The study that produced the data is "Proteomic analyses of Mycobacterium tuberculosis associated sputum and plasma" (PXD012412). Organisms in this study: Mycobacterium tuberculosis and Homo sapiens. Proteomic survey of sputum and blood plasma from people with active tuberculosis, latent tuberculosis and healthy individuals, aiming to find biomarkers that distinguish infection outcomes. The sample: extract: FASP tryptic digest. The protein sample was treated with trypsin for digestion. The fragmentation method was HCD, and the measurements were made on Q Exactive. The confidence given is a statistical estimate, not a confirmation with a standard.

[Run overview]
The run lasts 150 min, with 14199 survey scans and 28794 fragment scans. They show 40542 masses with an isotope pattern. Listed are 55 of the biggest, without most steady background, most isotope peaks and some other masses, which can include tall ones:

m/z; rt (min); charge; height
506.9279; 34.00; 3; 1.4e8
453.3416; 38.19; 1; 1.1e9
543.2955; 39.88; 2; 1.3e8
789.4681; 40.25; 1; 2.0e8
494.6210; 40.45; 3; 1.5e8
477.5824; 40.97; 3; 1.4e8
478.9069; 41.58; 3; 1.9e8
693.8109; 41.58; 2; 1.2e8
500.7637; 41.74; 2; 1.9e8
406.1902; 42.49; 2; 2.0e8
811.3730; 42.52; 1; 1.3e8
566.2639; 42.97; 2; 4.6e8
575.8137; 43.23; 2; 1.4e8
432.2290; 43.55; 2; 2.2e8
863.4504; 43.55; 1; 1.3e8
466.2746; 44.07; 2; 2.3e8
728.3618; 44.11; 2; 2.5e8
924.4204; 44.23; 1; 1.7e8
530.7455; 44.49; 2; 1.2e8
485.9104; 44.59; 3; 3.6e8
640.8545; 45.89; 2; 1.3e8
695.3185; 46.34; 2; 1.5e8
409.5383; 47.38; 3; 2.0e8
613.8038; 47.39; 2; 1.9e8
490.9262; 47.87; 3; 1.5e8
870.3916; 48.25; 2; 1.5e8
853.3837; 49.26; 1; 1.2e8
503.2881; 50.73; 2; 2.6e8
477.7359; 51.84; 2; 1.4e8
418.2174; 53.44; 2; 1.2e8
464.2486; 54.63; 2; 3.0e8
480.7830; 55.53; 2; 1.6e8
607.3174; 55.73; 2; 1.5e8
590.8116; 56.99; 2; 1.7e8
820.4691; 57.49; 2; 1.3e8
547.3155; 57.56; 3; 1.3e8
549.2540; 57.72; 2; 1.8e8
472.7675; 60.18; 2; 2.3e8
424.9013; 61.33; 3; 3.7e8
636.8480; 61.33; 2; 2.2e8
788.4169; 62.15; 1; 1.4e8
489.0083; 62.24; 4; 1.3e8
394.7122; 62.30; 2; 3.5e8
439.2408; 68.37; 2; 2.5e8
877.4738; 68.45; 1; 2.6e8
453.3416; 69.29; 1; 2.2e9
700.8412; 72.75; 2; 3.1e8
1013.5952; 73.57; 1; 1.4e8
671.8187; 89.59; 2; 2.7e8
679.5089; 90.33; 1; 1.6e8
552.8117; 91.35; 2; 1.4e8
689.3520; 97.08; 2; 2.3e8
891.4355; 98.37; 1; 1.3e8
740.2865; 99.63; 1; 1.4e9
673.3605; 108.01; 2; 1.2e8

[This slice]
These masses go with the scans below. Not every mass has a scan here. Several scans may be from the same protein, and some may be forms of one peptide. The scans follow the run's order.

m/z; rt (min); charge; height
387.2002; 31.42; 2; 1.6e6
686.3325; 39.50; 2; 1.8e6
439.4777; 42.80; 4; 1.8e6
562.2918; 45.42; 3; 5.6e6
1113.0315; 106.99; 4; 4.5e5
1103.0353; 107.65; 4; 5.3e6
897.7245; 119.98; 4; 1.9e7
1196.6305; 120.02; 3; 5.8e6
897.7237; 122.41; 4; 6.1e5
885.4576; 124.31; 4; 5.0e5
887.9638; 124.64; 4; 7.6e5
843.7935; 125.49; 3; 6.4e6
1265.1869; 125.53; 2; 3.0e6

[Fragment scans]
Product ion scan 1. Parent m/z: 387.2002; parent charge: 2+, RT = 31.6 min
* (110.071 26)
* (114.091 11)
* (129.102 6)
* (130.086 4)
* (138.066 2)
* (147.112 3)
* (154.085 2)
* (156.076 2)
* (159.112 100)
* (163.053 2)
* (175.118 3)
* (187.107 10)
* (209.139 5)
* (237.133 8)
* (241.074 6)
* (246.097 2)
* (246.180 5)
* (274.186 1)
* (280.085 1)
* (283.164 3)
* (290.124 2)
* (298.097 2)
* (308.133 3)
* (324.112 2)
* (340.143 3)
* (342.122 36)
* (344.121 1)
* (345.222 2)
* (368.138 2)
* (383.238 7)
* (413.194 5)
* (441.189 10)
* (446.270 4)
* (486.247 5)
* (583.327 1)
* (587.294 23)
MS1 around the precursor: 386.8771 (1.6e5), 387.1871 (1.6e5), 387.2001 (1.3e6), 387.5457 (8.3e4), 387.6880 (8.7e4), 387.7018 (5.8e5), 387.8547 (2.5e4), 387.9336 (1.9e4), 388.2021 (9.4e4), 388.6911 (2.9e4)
Candidate: SVTCHVK
Reliability: 0.99
Competing matches: nothing close
Source protein: Immunoglobulin alpha-2 heavy chain (P0DOX2) (or a close relative)
Peak assignments:
m/z 147.112: y1
m/z 246.180: y2
m/z 383.238: y3
m/z 486.247: y4
m/z 587.294: y5
m/z 187.107: b2
m/z 129.102: y1-H2O
m/z 130.086: y1-NH3
m/z 159.112: a2
m/z 209.139: int HV-CO
m/z 237.133: int HV
m/z 241.074: int CH
m/z 324.112: int TCH-H2O
m/z 340.143: int CHV
m/z 342.122: int TCH
m/z 441.189: int VTCH
m/z 110.071: Imm-H

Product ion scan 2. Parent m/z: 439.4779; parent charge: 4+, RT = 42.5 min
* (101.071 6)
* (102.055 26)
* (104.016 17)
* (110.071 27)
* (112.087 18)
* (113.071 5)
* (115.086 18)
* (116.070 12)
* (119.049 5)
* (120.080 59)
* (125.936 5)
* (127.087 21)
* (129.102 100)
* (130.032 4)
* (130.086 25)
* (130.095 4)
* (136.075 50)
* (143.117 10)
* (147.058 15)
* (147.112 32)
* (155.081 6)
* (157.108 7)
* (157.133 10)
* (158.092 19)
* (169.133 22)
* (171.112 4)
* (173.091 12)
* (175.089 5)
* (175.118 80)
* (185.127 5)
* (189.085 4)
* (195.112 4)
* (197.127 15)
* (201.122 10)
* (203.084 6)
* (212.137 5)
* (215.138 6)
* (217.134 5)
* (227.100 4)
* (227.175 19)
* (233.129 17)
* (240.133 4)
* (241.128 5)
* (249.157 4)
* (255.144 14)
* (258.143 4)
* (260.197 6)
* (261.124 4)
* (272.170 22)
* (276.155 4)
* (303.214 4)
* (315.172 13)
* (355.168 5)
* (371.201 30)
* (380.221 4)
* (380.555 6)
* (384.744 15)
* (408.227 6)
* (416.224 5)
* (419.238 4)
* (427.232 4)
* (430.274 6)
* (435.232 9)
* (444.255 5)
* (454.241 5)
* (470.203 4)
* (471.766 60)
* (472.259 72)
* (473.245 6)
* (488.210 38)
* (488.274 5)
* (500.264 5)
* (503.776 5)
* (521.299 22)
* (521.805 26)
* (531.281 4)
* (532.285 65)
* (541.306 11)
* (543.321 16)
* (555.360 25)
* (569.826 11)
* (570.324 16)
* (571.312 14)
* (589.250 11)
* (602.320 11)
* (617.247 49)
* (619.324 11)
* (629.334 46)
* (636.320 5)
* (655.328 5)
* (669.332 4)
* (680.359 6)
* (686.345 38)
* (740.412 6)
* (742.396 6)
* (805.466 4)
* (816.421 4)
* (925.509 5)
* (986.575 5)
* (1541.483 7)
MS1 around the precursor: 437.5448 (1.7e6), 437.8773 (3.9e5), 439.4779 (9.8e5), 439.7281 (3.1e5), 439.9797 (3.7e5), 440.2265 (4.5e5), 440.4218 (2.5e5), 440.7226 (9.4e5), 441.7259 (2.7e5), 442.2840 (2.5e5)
Candidate: TRDDEPVC[Propionamide]GRPLGIR
Reliability: 0.90
Competing matches: nothing close
Source protein: Adipocyte plasma membrane-associated protein (APMAP, Q9HDC9)
Peak assignments:
m/z 175.118: y1
m/z 555.360: y5
m/z 384.744: y7 2+
m/z 471.766: y8 2+
m/z 521.299: y9 2+
m/z 569.826: y10 2+
m/z 380.221: y10 3+
m/z 488.210: b4
m/z 617.247: b5
m/z 157.108: y1-H2O
m/z 158.092: y1-NH3
m/z 925.509: y8-NH3
m/z 241.128: b2-NH3
m/z 355.168: b3-H2O
m/z 470.203: b4-H2O
m/z 589.250: a5
m/z 102.055: Imm-E
m/z 112.087: Imm-R-NH3
m/z 380.555: y10 3+ 13C
m/z 521.805: y9 2+ 13C

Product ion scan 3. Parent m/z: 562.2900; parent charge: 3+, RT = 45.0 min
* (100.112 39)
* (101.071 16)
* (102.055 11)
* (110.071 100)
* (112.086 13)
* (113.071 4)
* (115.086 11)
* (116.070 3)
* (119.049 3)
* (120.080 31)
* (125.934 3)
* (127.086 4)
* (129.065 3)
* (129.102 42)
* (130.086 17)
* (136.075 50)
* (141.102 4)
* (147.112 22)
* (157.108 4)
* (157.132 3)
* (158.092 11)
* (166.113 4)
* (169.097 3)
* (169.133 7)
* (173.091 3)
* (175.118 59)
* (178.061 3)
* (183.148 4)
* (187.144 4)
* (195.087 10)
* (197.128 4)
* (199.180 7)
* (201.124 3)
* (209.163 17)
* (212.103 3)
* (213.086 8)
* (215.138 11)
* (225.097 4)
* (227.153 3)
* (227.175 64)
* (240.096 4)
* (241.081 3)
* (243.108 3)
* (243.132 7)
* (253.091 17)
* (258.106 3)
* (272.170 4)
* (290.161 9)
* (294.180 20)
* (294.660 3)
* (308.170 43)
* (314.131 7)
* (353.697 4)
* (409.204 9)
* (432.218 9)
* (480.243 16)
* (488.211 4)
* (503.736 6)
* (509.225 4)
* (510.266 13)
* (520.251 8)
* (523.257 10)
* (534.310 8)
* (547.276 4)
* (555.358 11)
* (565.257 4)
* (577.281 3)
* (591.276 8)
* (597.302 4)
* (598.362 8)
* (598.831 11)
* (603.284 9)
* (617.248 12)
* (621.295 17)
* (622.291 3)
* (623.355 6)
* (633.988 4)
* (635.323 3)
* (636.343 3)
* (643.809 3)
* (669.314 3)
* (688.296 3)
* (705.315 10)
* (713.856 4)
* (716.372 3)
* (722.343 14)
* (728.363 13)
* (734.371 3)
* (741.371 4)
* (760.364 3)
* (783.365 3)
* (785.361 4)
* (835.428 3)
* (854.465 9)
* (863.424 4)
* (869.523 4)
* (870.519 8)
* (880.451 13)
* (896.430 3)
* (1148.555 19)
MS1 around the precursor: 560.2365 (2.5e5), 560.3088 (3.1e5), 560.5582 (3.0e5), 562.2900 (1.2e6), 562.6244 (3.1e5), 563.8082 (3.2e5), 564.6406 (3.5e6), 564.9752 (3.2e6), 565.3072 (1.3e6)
Candidate: TRDDEPVCGRPLGIR isolated at M+1
Reliability: 0.75
Competing matches: anything else (confidence 0.25)
Source protein: Adipocyte plasma membrane-associated protein (APMAP, Q9HDC9), if the peptide is right
Peak assignments:
m/z 175.118: y1
m/z 555.358: y5
m/z 534.310: y10 2+
m/z 598.831: y11 2+
m/z 713.856: y13 2+
m/z 488.211: b4
m/z 617.248: b5
m/z 565.257: b10 2+
m/z 157.108: y1-H2O
m/z 158.092: y1-NH3
m/z 854.465: y8-NH3
m/z 102.055: Imm-E
m/z 112.086: Imm-R-NH3

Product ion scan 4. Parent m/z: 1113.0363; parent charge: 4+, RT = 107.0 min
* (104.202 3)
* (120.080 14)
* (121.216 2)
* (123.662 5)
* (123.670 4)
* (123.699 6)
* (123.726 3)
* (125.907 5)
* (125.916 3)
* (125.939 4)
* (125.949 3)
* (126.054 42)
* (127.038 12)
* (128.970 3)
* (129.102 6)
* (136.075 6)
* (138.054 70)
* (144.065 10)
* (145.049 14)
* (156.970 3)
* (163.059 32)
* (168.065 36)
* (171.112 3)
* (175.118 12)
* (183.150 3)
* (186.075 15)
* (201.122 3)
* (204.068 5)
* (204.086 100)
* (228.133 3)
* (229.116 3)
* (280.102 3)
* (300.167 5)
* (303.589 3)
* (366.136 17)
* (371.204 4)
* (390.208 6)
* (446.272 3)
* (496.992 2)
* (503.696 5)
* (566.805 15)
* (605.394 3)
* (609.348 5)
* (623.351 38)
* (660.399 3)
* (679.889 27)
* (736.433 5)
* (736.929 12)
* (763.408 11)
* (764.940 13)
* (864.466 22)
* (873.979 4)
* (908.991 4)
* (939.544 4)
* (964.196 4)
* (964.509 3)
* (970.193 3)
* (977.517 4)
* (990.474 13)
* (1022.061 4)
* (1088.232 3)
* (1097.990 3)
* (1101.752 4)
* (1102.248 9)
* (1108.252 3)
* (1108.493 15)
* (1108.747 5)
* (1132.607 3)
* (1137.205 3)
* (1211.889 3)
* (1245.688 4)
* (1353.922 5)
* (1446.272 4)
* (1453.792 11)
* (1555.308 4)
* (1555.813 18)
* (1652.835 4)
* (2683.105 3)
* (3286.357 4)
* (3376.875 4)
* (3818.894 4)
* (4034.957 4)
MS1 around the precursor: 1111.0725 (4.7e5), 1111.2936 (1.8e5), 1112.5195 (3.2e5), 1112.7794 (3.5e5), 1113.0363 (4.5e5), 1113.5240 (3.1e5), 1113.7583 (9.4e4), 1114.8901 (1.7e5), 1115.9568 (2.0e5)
Candidate: LSLHRPALEDLLLGSEAN[Glycan:HexNAc2Hex7]LTCTLTGLR isolated at M+2
Reliability: 0.90
Competing matches: nothing close
Source protein: Immunoglobulin alpha-2 heavy chain (P0DOX2) (or a close relative)
Peak assignments:
m/z 175.118: y1
m/z 446.272: y4
m/z 660.399: y6
m/z 763.408: y7
m/z 201.122: b2
m/z 1132.607: b10
m/z 566.805: b10 2+
m/z 1245.688: b11
m/z 623.351: b11 2+
m/z 679.889: b12 2+
m/z 736.433: b13 2+
m/z 764.940: b14 2+
m/z 1022.061: b19 2+
m/z 138.054: HexNAc fragment
m/z 144.065: HexNAc fragment
m/z 168.065: HexNAc-2H2O
m/z 186.075: HexNAc-H2O
m/z 204.086: HexNAc
m/z 366.136: HexHexNAc
m/z 1453.792: Y0 2+
m/z 1555.308: Y1 2+
m/z 171.112: int LG
m/z 228.133: int NL
m/z 229.116: int DL
m/z 736.929: b13 2+ 13C
m/z 1555.813: Y1 2+ 13C

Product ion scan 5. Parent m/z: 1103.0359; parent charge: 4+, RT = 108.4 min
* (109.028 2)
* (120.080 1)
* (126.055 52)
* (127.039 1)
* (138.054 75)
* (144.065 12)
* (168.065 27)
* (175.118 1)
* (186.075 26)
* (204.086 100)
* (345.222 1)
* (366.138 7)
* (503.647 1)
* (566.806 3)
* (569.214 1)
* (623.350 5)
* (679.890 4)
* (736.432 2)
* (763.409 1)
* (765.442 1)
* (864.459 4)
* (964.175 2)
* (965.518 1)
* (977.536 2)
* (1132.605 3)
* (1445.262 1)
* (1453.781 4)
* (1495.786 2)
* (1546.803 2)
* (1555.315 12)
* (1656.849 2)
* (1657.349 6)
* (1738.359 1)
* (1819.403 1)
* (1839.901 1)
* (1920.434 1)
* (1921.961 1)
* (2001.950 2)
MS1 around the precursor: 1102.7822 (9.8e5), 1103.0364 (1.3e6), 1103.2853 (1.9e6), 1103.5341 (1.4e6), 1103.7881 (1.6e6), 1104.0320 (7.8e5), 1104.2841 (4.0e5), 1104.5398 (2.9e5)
Candidate: LSLHRPALEDLLLGSEAN[Glycan:HexNAc5Hex3]LTCTLTGLR isolated at M+1
Reliability: 0.90
Competing matches: nothing close
Source protein: Immunoglobulin alpha-2 heavy chain (P0DOX2) (or a close relative)
Peak assignments:
m/z 175.118: y1
m/z 345.222: y3
m/z 763.409: y7
m/z 864.459: y8
m/z 977.536: y9
m/z 1132.605: b10
m/z 566.806: b10 2+
m/z 623.350: b11 2+
m/z 679.890: b12 2+
m/z 736.432: b13 2+
m/z 965.518: b18 2+
m/z 138.054: HexNAc fragment
m/z 144.065: HexNAc fragment
m/z 168.065: HexNAc-2H2O
m/z 186.075: HexNAc-H2O
m/z 204.086: HexNAc
m/z 366.138: HexHexNAc
m/z 1453.781: Y0 2+
m/z 1555.315: Y1 2+
m/z 1656.849: Y2 2+
m/z 1657.349: Y2 2+ 13C

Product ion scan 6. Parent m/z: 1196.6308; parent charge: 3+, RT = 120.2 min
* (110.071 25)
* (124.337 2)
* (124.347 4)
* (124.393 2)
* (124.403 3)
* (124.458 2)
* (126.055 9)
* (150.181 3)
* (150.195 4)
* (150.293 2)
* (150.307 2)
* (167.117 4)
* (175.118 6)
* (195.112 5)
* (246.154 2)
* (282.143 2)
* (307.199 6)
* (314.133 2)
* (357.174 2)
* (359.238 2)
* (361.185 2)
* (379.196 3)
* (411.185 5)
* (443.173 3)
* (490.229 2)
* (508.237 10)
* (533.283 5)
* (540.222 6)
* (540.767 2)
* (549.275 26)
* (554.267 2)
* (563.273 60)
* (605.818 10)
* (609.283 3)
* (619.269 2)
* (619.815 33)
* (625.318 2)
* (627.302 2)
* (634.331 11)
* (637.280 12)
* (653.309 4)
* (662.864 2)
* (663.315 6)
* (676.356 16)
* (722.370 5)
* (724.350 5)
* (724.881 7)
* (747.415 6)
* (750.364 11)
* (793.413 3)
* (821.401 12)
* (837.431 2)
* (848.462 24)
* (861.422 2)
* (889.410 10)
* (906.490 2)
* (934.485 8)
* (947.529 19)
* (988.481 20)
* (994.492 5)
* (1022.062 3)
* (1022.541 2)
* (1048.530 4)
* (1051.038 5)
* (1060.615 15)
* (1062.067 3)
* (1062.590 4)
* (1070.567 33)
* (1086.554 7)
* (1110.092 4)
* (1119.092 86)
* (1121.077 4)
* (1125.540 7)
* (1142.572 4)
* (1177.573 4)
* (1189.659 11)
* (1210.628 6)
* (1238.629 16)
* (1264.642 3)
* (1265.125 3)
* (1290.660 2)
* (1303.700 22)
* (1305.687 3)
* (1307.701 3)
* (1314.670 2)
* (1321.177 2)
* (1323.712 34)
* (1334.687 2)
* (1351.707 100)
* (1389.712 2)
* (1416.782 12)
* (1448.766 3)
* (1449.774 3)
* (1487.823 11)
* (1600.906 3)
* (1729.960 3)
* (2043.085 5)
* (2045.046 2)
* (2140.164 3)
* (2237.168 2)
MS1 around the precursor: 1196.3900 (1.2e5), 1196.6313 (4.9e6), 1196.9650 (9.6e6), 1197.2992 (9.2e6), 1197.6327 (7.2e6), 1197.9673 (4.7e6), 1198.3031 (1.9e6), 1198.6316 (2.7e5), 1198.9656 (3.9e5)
Candidate: SGNTFRPEVHLLPPPSEELALNELVTLTC[Propionamide]LAR
Reliability: 0.90
Competing matches: nothing close
Source protein: Immunoglobulin alpha-2 heavy chain (P0DOX2) (or a close relative)
Peak assignments:
m/z 175.118: y1
m/z 246.154: y2
m/z 359.238: y3
m/z 533.283: y4
m/z 634.331: y5
m/z 747.415: y6
m/z 848.462: y7
m/z 947.529: y8
m/z 1060.615: y9
m/z 1189.659: y10
m/z 1303.700: y11
m/z 1416.782: y12
m/z 1487.823: y13
m/z 1600.906: y14
m/z 1729.960: y15
m/z 2043.085: y18
m/z 1070.567: y19 2+
m/z 2237.168: y20
m/z 1119.092: y20 2+
m/z 663.315: b6
m/z 889.410: b8
m/z 988.481: b9
m/z 1125.540: b10
m/z 563.273: b10 2+
m/z 1238.629: b11
m/z 619.815: b11 2+
m/z 1351.707: b12
m/z 676.356: b12 2+
m/z 1448.766: b13
m/z 724.881: b13 2+
m/z 994.492: b18 2+
m/z 1051.038: b19 2+
m/z 1086.554: b20 2+
m/z 1264.642: b23 2+
m/z 1321.177: b24 2+
m/z 1110.092: y20-H2O 2+
m/z 554.267: b10-H2O 2+
m/z 1334.687: b12-NH3
m/z 861.422: a8
m/z 1210.628: a11
m/z 1323.712: a12
m/z 167.117: int PP-CO
m/z 195.112: int PP
m/z 282.143: int PPS
m/z 314.133: int PSE
m/z 357.174: int LNE
m/z 379.196: int PPPS
m/z 411.185: int PPSE
m/z 443.173: int PSEE
m/z 490.229: int TLTC[Propionamide]
m/z 508.237: int PPPSE
m/z 637.280: int PPPSEE
m/z 653.309: int PPSEEL
m/z 110.071: Imm-H
m/z 1449.774: b13 13C

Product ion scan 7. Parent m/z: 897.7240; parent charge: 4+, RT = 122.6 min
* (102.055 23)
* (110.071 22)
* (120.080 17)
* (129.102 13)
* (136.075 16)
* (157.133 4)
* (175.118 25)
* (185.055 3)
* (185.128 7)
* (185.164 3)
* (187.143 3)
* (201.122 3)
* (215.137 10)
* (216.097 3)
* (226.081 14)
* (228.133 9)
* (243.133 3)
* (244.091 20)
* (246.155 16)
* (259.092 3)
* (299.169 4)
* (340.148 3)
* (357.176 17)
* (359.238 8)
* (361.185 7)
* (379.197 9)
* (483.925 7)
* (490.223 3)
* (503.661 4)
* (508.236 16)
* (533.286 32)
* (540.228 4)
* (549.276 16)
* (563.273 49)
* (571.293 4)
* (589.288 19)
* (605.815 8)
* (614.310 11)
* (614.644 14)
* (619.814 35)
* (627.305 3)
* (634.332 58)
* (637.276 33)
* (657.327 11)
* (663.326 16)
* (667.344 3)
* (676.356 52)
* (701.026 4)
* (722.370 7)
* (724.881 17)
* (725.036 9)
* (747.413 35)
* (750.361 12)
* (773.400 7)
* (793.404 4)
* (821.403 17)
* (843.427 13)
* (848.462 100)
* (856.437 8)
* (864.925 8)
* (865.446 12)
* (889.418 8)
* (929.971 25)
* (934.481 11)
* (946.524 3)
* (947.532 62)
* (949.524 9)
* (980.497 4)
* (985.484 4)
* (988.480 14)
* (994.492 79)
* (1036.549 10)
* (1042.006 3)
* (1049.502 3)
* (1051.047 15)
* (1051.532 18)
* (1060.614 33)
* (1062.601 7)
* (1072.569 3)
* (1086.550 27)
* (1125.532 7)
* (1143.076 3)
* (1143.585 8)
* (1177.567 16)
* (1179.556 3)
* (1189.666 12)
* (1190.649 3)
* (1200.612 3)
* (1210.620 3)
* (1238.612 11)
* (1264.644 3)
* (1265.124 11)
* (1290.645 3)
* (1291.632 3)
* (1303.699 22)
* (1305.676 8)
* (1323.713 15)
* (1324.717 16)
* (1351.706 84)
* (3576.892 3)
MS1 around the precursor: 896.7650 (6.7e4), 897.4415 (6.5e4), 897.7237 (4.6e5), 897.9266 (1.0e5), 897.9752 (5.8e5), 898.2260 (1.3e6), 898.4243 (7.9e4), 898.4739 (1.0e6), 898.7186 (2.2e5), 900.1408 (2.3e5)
Same neutral mass as scan 6, in a different charge state, but 2 min later. Recurring here: that scan's y4, y5, y6, y7, y8, y9, y10 and y11.
Candidate: SGNTFRPEVHLLPPPSEELALNELVTLTC[Propionamide]LAR
Reliability: 0.90
Competing matches: nothing close
Source protein: Immunoglobulin alpha-2 heavy chain (P0DOX2) (or a close relative)
Peak assignments:
m/z 175.118: y1
m/z 246.155: y2
m/z 359.238: y3
m/z 533.286: y4
m/z 634.332: y5
m/z 747.413: y6
m/z 848.462: y7
m/z 947.532: y8
m/z 1060.614: y9
m/z 1189.666: y10
m/z 1303.699: y11
m/z 663.326: b6
m/z 889.418: b8
m/z 988.480: b9
m/z 1125.532: b10
m/z 563.273: b10 2+
m/z 1238.612: b11
m/z 619.814: b11 2+
m/z 1351.706: b12
m/z 676.356: b12 2+
m/z 724.881: b13 2+
m/z 773.400: b14 2+
m/z 865.446: b16 2+
m/z 929.971: b17 2+
m/z 994.492: b18 2+
m/z 1051.047: b19 2+
m/z 701.026: b19 3+
m/z 1086.550: b20 2+
m/z 1264.644: b23 2+
m/z 843.427: b23 3+
m/z 667.344: b12-H2O 2+
m/z 856.437: b16-H2O 2+
m/z 985.484: b18-H2O 2+
m/z 1210.620: a11
m/z 1323.713: a12
m/z 157.133: int LA-CO
m/z 185.128: int LA
m/z 187.143: int TL-CO
m/z 201.122: int VT
m/z 215.137: int TL
m/z 216.097: int NT
m/z 226.081: int NE-H2O
m/z 228.133: int LN
m/z 243.133: int EL
m/z 244.091: int NE
m/z 259.092: int EE
m/z 299.169: int ALN
m/z 357.176: int LNE
m/z 379.197: int PPPS
m/z 508.236: int PPPSE
m/z 540.228: int PPSEE
m/z 637.276: int PPPSEE
m/z 102.055: Imm-E
m/z 110.071: Imm-H
m/z 120.080: Imm-F
m/z 1324.717: a12 13C

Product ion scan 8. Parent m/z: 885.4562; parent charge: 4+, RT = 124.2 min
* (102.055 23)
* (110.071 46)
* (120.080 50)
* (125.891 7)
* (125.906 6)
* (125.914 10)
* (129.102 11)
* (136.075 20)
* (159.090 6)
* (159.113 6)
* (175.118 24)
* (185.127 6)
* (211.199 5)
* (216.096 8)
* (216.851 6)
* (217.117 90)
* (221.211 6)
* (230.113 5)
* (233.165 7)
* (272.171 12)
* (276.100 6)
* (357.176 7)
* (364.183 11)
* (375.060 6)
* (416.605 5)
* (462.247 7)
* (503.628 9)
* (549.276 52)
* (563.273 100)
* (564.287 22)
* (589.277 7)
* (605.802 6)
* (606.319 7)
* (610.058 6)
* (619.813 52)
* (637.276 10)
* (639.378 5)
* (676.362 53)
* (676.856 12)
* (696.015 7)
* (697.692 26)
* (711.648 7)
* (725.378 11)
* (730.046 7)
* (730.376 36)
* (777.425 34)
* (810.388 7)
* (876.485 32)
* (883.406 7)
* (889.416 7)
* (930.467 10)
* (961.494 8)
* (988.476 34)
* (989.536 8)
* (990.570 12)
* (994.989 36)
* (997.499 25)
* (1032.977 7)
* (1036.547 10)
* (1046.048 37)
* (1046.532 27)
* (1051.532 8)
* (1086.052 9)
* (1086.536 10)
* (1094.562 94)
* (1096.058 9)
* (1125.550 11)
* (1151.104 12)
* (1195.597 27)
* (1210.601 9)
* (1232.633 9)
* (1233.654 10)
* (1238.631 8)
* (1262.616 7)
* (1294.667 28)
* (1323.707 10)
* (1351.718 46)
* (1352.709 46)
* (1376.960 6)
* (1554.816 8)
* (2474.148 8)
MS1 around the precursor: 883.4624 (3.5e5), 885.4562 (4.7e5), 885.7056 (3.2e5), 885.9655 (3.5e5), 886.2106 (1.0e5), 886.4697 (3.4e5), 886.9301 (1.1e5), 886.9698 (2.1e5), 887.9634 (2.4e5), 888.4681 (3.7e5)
Candidate: SGNTFRPEVHLLPPPSEELALNELVTLTCLAR with a sodium ion in place of a proton (+21.982 Da) (unlocalised)
Reliability: 0.40
Competing matches: anything else (confidence 0.60)
Source protein: Immunoglobulin alpha-2 heavy chain (P0DOX2) (or a close relative), if the peptide is right
Peak assignments:
m/z 175.118: y1
m/z 462.247: y4
m/z 777.425: y7
m/z 876.485: y8
m/z 997.499: y18 2+
m/z 1046.048: y19 2+
m/z 1094.562: y20 2+
m/z 1151.104: y21 2+
m/z 889.416: b8
m/z 988.476: b9
m/z 1125.550: b10
m/z 563.273: b10 2+
m/z 1238.631: b11
m/z 619.813: b11 2+
m/z 1351.718: b12
m/z 676.362: b12 2+
m/z 1086.052: y20-NH3 2+
m/z 1323.707: a12
m/z 185.127: int LA
m/z 216.096: int NT
m/z 357.176: int LNE
m/z 102.055: Imm-E
m/z 110.071: Imm-H
m/z 120.080: Imm-F

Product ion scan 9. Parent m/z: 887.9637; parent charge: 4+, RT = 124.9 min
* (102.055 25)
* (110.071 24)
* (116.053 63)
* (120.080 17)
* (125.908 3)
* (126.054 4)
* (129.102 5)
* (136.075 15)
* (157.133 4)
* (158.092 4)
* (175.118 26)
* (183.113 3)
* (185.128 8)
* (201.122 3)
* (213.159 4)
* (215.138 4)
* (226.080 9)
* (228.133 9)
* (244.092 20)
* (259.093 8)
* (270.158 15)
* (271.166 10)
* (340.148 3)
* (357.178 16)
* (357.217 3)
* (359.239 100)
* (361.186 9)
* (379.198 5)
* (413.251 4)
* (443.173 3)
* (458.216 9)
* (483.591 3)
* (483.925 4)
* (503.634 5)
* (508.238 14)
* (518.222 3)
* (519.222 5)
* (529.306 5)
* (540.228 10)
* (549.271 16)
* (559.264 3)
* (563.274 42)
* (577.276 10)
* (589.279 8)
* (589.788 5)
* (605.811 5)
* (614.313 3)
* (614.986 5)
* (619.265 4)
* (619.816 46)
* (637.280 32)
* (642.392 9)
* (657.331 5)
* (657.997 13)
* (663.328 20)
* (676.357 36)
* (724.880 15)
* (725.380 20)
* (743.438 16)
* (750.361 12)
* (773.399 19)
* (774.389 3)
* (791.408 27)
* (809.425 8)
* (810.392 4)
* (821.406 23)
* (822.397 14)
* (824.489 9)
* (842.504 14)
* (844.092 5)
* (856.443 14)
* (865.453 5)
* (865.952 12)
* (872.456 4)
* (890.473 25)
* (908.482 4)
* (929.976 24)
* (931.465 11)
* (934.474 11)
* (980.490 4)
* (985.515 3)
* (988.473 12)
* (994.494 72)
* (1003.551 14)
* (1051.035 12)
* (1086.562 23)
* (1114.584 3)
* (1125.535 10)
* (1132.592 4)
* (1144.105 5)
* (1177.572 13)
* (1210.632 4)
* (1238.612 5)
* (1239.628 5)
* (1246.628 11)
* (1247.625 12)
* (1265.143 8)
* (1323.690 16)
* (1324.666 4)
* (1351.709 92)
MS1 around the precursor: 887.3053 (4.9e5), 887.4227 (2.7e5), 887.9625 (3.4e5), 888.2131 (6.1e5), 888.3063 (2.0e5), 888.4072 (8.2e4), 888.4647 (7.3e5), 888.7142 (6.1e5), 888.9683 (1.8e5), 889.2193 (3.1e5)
Relative to scan 7, this peptide measures about 39.04 Da lighter. Recurring here: scan 7's b14 2+, b16 2+, b17 2+, b18 2+, b19 2+, b20 2+, y1 and y3. Moved by the same mass: scan 7's y7 to 809.425, y8 to 908.482.
Candidate: SGNTFRPEVHLLPPPSEELALNELVTLTC[Dioxidation]LAR
Reliability: 0.85
Competing matches: anything else (confidence 0.15)
Source protein: Immunoglobulin alpha-2 heavy chain (P0DOX2) (or a close relative)
Peak assignments:
m/z 175.118: y1
m/z 359.239: y3
m/z 809.425: y7
m/z 908.482: y8
m/z 988.473: b9
m/z 1125.535: b10
m/z 563.274: b10 2+
m/z 1238.612: b11
m/z 619.816: b11 2+
m/z 1351.709: b12
m/z 676.357: b12 2+
m/z 724.880: b13 2+
m/z 483.591: b13 3+
m/z 773.399: b14 2+
m/z 865.453: b16 2+
m/z 929.976: b17 2+
m/z 994.494: b18 2+
m/z 1051.035: b19 2+
m/z 1086.562: b20 2+
m/z 985.515: b27 3+
m/z 158.092: y1-NH3
m/z 577.276: y5-H2O
m/z 791.408: y7-H2O
m/z 890.473: y8-H2O
m/z 1003.551: y9-H2O
m/z 1132.592: y10-H2O
m/z 1246.628: y11-H2O
m/z 1247.625: y11-NH3
m/z 856.443: b16-H2O 2+
m/z 1210.632: a11
m/z 157.133: int LA-CO
m/z 183.113: int VT-H2O
m/z 185.128: int LA
m/z 201.122: int VT
m/z 213.159: int LV
m/z 215.138: int TL
m/z 226.080: int NE-H2O
m/z 228.133: int LN
m/z 244.092: int NE
m/z 259.093: int EE
m/z 357.178: int LNE
m/z 379.198: int PPPS
m/z 443.173: int PSEE
m/z 508.238: int PPPSE
m/z 540.228: int PPSEE
m/z 637.280: int PPPSEE
m/z 102.055: Imm-E
m/z 110.071: Imm-H
m/z 120.080: Imm-F
m/z 483.925: b13 3+ 13C
m/z 725.380: b13 2+ 13C

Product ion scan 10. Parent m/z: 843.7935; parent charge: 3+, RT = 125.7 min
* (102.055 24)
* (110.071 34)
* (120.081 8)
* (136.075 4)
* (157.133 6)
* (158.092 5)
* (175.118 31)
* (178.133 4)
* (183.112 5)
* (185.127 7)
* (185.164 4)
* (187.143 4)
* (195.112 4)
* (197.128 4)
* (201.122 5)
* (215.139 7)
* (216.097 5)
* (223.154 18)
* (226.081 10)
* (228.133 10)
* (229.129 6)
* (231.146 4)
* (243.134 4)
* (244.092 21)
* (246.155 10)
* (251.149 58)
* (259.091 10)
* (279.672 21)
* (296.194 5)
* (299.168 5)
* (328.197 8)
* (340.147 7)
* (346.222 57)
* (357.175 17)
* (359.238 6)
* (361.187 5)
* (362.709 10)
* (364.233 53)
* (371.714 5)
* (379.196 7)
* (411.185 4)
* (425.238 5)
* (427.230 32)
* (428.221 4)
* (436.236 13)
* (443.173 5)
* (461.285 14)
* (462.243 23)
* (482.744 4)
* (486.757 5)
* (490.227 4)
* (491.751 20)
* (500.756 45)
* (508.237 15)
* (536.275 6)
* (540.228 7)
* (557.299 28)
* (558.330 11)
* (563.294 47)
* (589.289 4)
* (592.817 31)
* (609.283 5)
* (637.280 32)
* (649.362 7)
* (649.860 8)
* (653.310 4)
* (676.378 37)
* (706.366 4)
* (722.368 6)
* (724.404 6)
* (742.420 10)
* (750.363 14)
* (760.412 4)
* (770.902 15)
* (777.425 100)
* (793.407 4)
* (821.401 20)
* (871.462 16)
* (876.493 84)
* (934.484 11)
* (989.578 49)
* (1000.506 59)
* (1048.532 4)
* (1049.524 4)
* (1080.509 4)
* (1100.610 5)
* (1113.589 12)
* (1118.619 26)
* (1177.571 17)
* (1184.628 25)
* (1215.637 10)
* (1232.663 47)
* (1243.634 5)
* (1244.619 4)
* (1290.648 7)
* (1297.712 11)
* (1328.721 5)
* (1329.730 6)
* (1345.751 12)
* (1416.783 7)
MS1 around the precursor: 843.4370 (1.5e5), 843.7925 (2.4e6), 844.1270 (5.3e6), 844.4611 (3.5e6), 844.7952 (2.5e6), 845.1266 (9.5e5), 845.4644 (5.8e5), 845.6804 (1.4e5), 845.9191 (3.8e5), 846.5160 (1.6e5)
Compared with scan 7, the neutral mass is about 1058.51 Da lighter. The peaks in common include scan 7's y1, y2 and y3. Shifted by that mass, divided by the ion's charge: scan 7's b20 2+ to 557.299 (b10 2+ here).
Candidate: HLLPPPSEELALNELVTLTCLAR
Reliability: 0.99
Competing matches: nothing close
Source protein: Immunoglobulin alpha-2 heavy chain (P0DOX2) (or a close relative)
Peak assignments:
m/z 175.118: y1
m/z 246.155: y2
m/z 359.238: y3
m/z 462.243: y4
m/z 563.294: y5
m/z 676.378: y6
m/z 777.425: y7
m/z 876.493: y8
m/z 989.578: y9
m/z 1118.619: y10
m/z 1232.663: y11
m/z 1345.751: y12
m/z 1416.783: y13
m/z 760.412: y21 3+
m/z 251.149: b2
m/z 364.233: b3
m/z 461.285: b4
m/z 231.146: b4 2+
m/z 279.672: b5 2+
m/z 328.197: b6 2+
m/z 742.420: b7
m/z 371.714: b7 2+
m/z 871.462: b8
m/z 436.236: b8 2+
m/z 1000.506: b9
m/z 500.756: b9 2+
m/z 1113.589: b10
m/z 557.299: b10 2+
m/z 1184.628: b11
m/z 592.817: b11 2+
m/z 1297.712: b12
m/z 649.362: b12 2+
m/z 770.902: b14 2+
m/z 158.092: y1-NH3
m/z 229.129: y2-NH3
m/z 1100.610: y10-H2O
m/z 1215.637: y11-NH3
m/z 1328.721: y12-NH3
m/z 346.222: b3-H2O
m/z 362.709: b7-H2O 2+
m/z 427.230: b8-H2O 2+
m/z 491.751: b9-H2O 2+
m/z 223.154: a2
m/z 157.133: int LA-CO
m/z 183.112: int VT-H2O
m/z 185.127: int LA
m/z 187.143: int TL-CO
m/z 195.112: int PP
m/z 197.128: int TL-H2O
m/z 201.122: int VT
m/z 215.139: int TL
m/z 216.097: int NE-CO
m/z 226.081: int NE-H2O
m/z 228.133: int LN
m/z 243.134: int EL
m/z 244.092: int NE
m/z 259.091: int EE
m/z 299.168: int ALN
m/z 357.175: int LNE
m/z 379.196: int PPPS
m/z 411.185: int PPSE
m/z 443.173: int PSEE
m/z 508.237: int PPPSE
m/z 540.228: int PPSEE
m/z 637.280: int PPPSEE
m/z 653.310: int PPSEEL
m/z 102.055: Imm-E
m/z 110.071: Imm-H
m/z 649.860: b12 2+ 13C
m/z 1329.730: y12-NH3 13C

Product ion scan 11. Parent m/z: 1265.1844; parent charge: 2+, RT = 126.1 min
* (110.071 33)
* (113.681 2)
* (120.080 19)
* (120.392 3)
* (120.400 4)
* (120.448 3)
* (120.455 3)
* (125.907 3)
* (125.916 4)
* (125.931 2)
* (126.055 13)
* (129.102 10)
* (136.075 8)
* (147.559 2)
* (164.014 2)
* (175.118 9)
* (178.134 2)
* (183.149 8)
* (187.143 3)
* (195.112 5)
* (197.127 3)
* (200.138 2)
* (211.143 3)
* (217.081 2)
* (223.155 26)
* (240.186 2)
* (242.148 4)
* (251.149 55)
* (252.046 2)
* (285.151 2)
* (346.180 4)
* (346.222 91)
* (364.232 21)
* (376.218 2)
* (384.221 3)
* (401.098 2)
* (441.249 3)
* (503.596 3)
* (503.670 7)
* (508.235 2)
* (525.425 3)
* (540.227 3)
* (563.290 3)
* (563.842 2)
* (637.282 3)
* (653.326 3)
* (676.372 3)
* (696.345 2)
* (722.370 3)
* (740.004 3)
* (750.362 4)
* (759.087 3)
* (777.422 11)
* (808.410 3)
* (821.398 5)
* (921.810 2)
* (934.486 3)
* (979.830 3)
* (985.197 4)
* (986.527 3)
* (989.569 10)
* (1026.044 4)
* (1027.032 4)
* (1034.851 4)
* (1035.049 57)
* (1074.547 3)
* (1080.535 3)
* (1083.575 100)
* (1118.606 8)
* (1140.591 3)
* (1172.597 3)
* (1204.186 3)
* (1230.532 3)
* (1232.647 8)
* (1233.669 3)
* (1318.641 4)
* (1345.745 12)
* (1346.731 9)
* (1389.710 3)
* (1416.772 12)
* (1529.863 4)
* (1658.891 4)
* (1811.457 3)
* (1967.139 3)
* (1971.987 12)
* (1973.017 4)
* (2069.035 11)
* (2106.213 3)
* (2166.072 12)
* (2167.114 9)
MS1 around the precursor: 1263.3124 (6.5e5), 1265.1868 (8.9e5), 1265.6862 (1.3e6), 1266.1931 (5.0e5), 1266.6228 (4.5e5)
The same neutral mass as scan 10, in a different charge state and at about the same time. The peaks in common include that scan's y5, y6, y7, y9, y10, y11, y12 and y13.
Candidate: HLLPPPSEELALNELVTLTCLAR
Reliability: 0.99
Competing matches: nothing close
Source protein: Immunoglobulin alpha-2 heavy chain (P0DOX2) (or a close relative)
Peak assignments:
m/z 175.118: y1
m/z 563.290: y5
m/z 676.372: y6
m/z 777.422: y7
m/z 989.569: y9
m/z 1118.606: y10
m/z 1232.647: y11
m/z 1345.745: y12
m/z 1416.772: y13
m/z 1529.863: y14
m/z 1658.891: y15
m/z 1971.987: y18
m/z 986.527: y18 2+
m/z 1035.049: y19 2+
m/z 1083.575: y20 2+
m/z 251.149: b2
m/z 364.232: b3
m/z 1074.547: y20-H2O 2+
m/z 346.222: b3-H2O
m/z 1026.044: b19-NH3 2+
m/z 223.155: a2
m/z 183.149: int LP-CO
m/z 195.112: int PP
m/z 211.143: int LP
m/z 217.081: int SE
m/z 508.235: int PPPSE
m/z 540.227: int PPSEE
m/z 637.282: int PPPSEE
m/z 110.071: Imm-H

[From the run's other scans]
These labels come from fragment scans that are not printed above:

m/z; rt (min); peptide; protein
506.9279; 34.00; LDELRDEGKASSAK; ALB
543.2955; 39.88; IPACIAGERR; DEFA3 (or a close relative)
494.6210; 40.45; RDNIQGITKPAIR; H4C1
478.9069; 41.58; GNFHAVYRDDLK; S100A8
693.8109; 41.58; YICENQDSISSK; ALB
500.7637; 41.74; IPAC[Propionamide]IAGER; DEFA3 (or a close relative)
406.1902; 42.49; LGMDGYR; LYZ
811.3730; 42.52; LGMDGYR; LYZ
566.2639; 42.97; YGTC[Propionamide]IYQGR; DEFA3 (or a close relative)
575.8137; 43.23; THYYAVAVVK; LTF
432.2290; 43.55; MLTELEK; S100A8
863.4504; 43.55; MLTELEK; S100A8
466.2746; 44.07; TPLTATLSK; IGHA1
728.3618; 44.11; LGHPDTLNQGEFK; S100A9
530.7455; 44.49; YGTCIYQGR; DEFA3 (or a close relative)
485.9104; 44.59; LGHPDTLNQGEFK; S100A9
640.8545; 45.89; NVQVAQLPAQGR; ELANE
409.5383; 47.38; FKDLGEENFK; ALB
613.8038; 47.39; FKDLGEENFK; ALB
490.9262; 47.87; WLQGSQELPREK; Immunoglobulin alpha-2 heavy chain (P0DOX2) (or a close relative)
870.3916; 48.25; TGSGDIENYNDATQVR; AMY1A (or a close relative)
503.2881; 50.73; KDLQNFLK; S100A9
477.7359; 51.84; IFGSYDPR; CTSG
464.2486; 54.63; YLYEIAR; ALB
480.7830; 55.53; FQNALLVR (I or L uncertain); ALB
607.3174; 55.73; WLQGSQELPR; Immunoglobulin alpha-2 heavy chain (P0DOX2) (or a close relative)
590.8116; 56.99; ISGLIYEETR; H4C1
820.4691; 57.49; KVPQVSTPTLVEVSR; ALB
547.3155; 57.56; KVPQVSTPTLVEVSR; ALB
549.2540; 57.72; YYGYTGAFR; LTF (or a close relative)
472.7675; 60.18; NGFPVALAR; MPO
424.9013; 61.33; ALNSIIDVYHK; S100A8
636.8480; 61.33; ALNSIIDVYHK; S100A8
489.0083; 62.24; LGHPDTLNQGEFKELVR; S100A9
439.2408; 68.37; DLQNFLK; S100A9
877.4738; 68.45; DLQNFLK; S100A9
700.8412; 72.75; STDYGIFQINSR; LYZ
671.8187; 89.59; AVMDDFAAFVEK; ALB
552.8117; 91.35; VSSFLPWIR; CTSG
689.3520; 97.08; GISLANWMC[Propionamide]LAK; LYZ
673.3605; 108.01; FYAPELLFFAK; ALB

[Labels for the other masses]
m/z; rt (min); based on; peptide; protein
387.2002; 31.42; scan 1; SVTCHVK; Immunoglobulin alpha-2 heavy chain (P0DOX2) (or a close relative)
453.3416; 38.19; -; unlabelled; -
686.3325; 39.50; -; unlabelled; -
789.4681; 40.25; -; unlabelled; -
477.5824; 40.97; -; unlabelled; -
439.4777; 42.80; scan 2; TRDDEPVC[Propionamide]GRPLGIR; APMAP
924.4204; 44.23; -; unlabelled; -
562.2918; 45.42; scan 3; TRDDEPVCGRPLGIR isolated at M+1 (uncertain); APMAP, if the peptide is right
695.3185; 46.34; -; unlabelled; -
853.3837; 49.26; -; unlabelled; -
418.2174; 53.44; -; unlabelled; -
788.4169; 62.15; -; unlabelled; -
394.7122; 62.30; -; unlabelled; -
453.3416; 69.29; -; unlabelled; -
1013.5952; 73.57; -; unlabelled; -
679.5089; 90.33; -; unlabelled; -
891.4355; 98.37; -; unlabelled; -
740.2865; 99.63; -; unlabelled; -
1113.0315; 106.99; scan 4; LSLHRPALEDLLLGSEAN[Glycan:HexNAc2Hex7]LTCTLTGLR isolated at M+2; Immunoglobulin alpha-2 heavy chain (P0DOX2) (or a close relative)
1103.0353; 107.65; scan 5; LSLHRPALEDLLLGSEAN[Glycan:HexNAc5Hex3]LTCTLTGLR isolated at M+1; Immunoglobulin alpha-2 heavy chain (P0DOX2) (or a close relative)
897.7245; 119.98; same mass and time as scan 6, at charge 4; SGNTFRPEVHLLPPPSEELALNELVTLTC[Propionamide]LAR; Immunoglobulin alpha-2 heavy chain (P0DOX2) (or a close relative)
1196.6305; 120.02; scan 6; SGNTFRPEVHLLPPPSEELALNELVTLTC[Propionamide]LAR; Immunoglobulin alpha-2 heavy chain (P0DOX2) (or a close relative)
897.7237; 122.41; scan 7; SGNTFRPEVHLLPPPSEELALNELVTLTC[Propionamide]LAR; Immunoglobulin alpha-2 heavy chain (P0DOX2) (or a close relative)
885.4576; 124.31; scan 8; SGNTFRPEVHLLPPPSEELALNELVTLTCLAR + a sodium ion in place of a proton (+21.982 Da) (site open) (only a guess); Immunoglobulin alpha-2 heavy chain (P0DOX2) (or a close relative), if the peptide is right
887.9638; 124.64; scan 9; SGNTFRPEVHLLPPPSEELALNELVTLTC[Dioxidation]LAR; Immunoglobulin alpha-2 heavy chain (P0DOX2) (or a close relative)
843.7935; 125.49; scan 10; HLLPPPSEELALNELVTLTCLAR; Immunoglobulin alpha-2 heavy chain (P0DOX2) (or a close relative)
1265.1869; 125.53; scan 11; HLLPPPSEELALNELVTLTCLAR; Immunoglobulin alpha-2 heavy chain (P0DOX2) (or a close relative)

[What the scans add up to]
- Scans 1, 4, 5, 6, 7, 9, 10 and 11: 4 peptides of Immunoglobulin alpha-2 heavy chain (P0DOX2). These scans cover residues 197-203, 229-255 and 324-355 of its 455 residues. Each could also come from a close relative. Scan 8 may belong here too.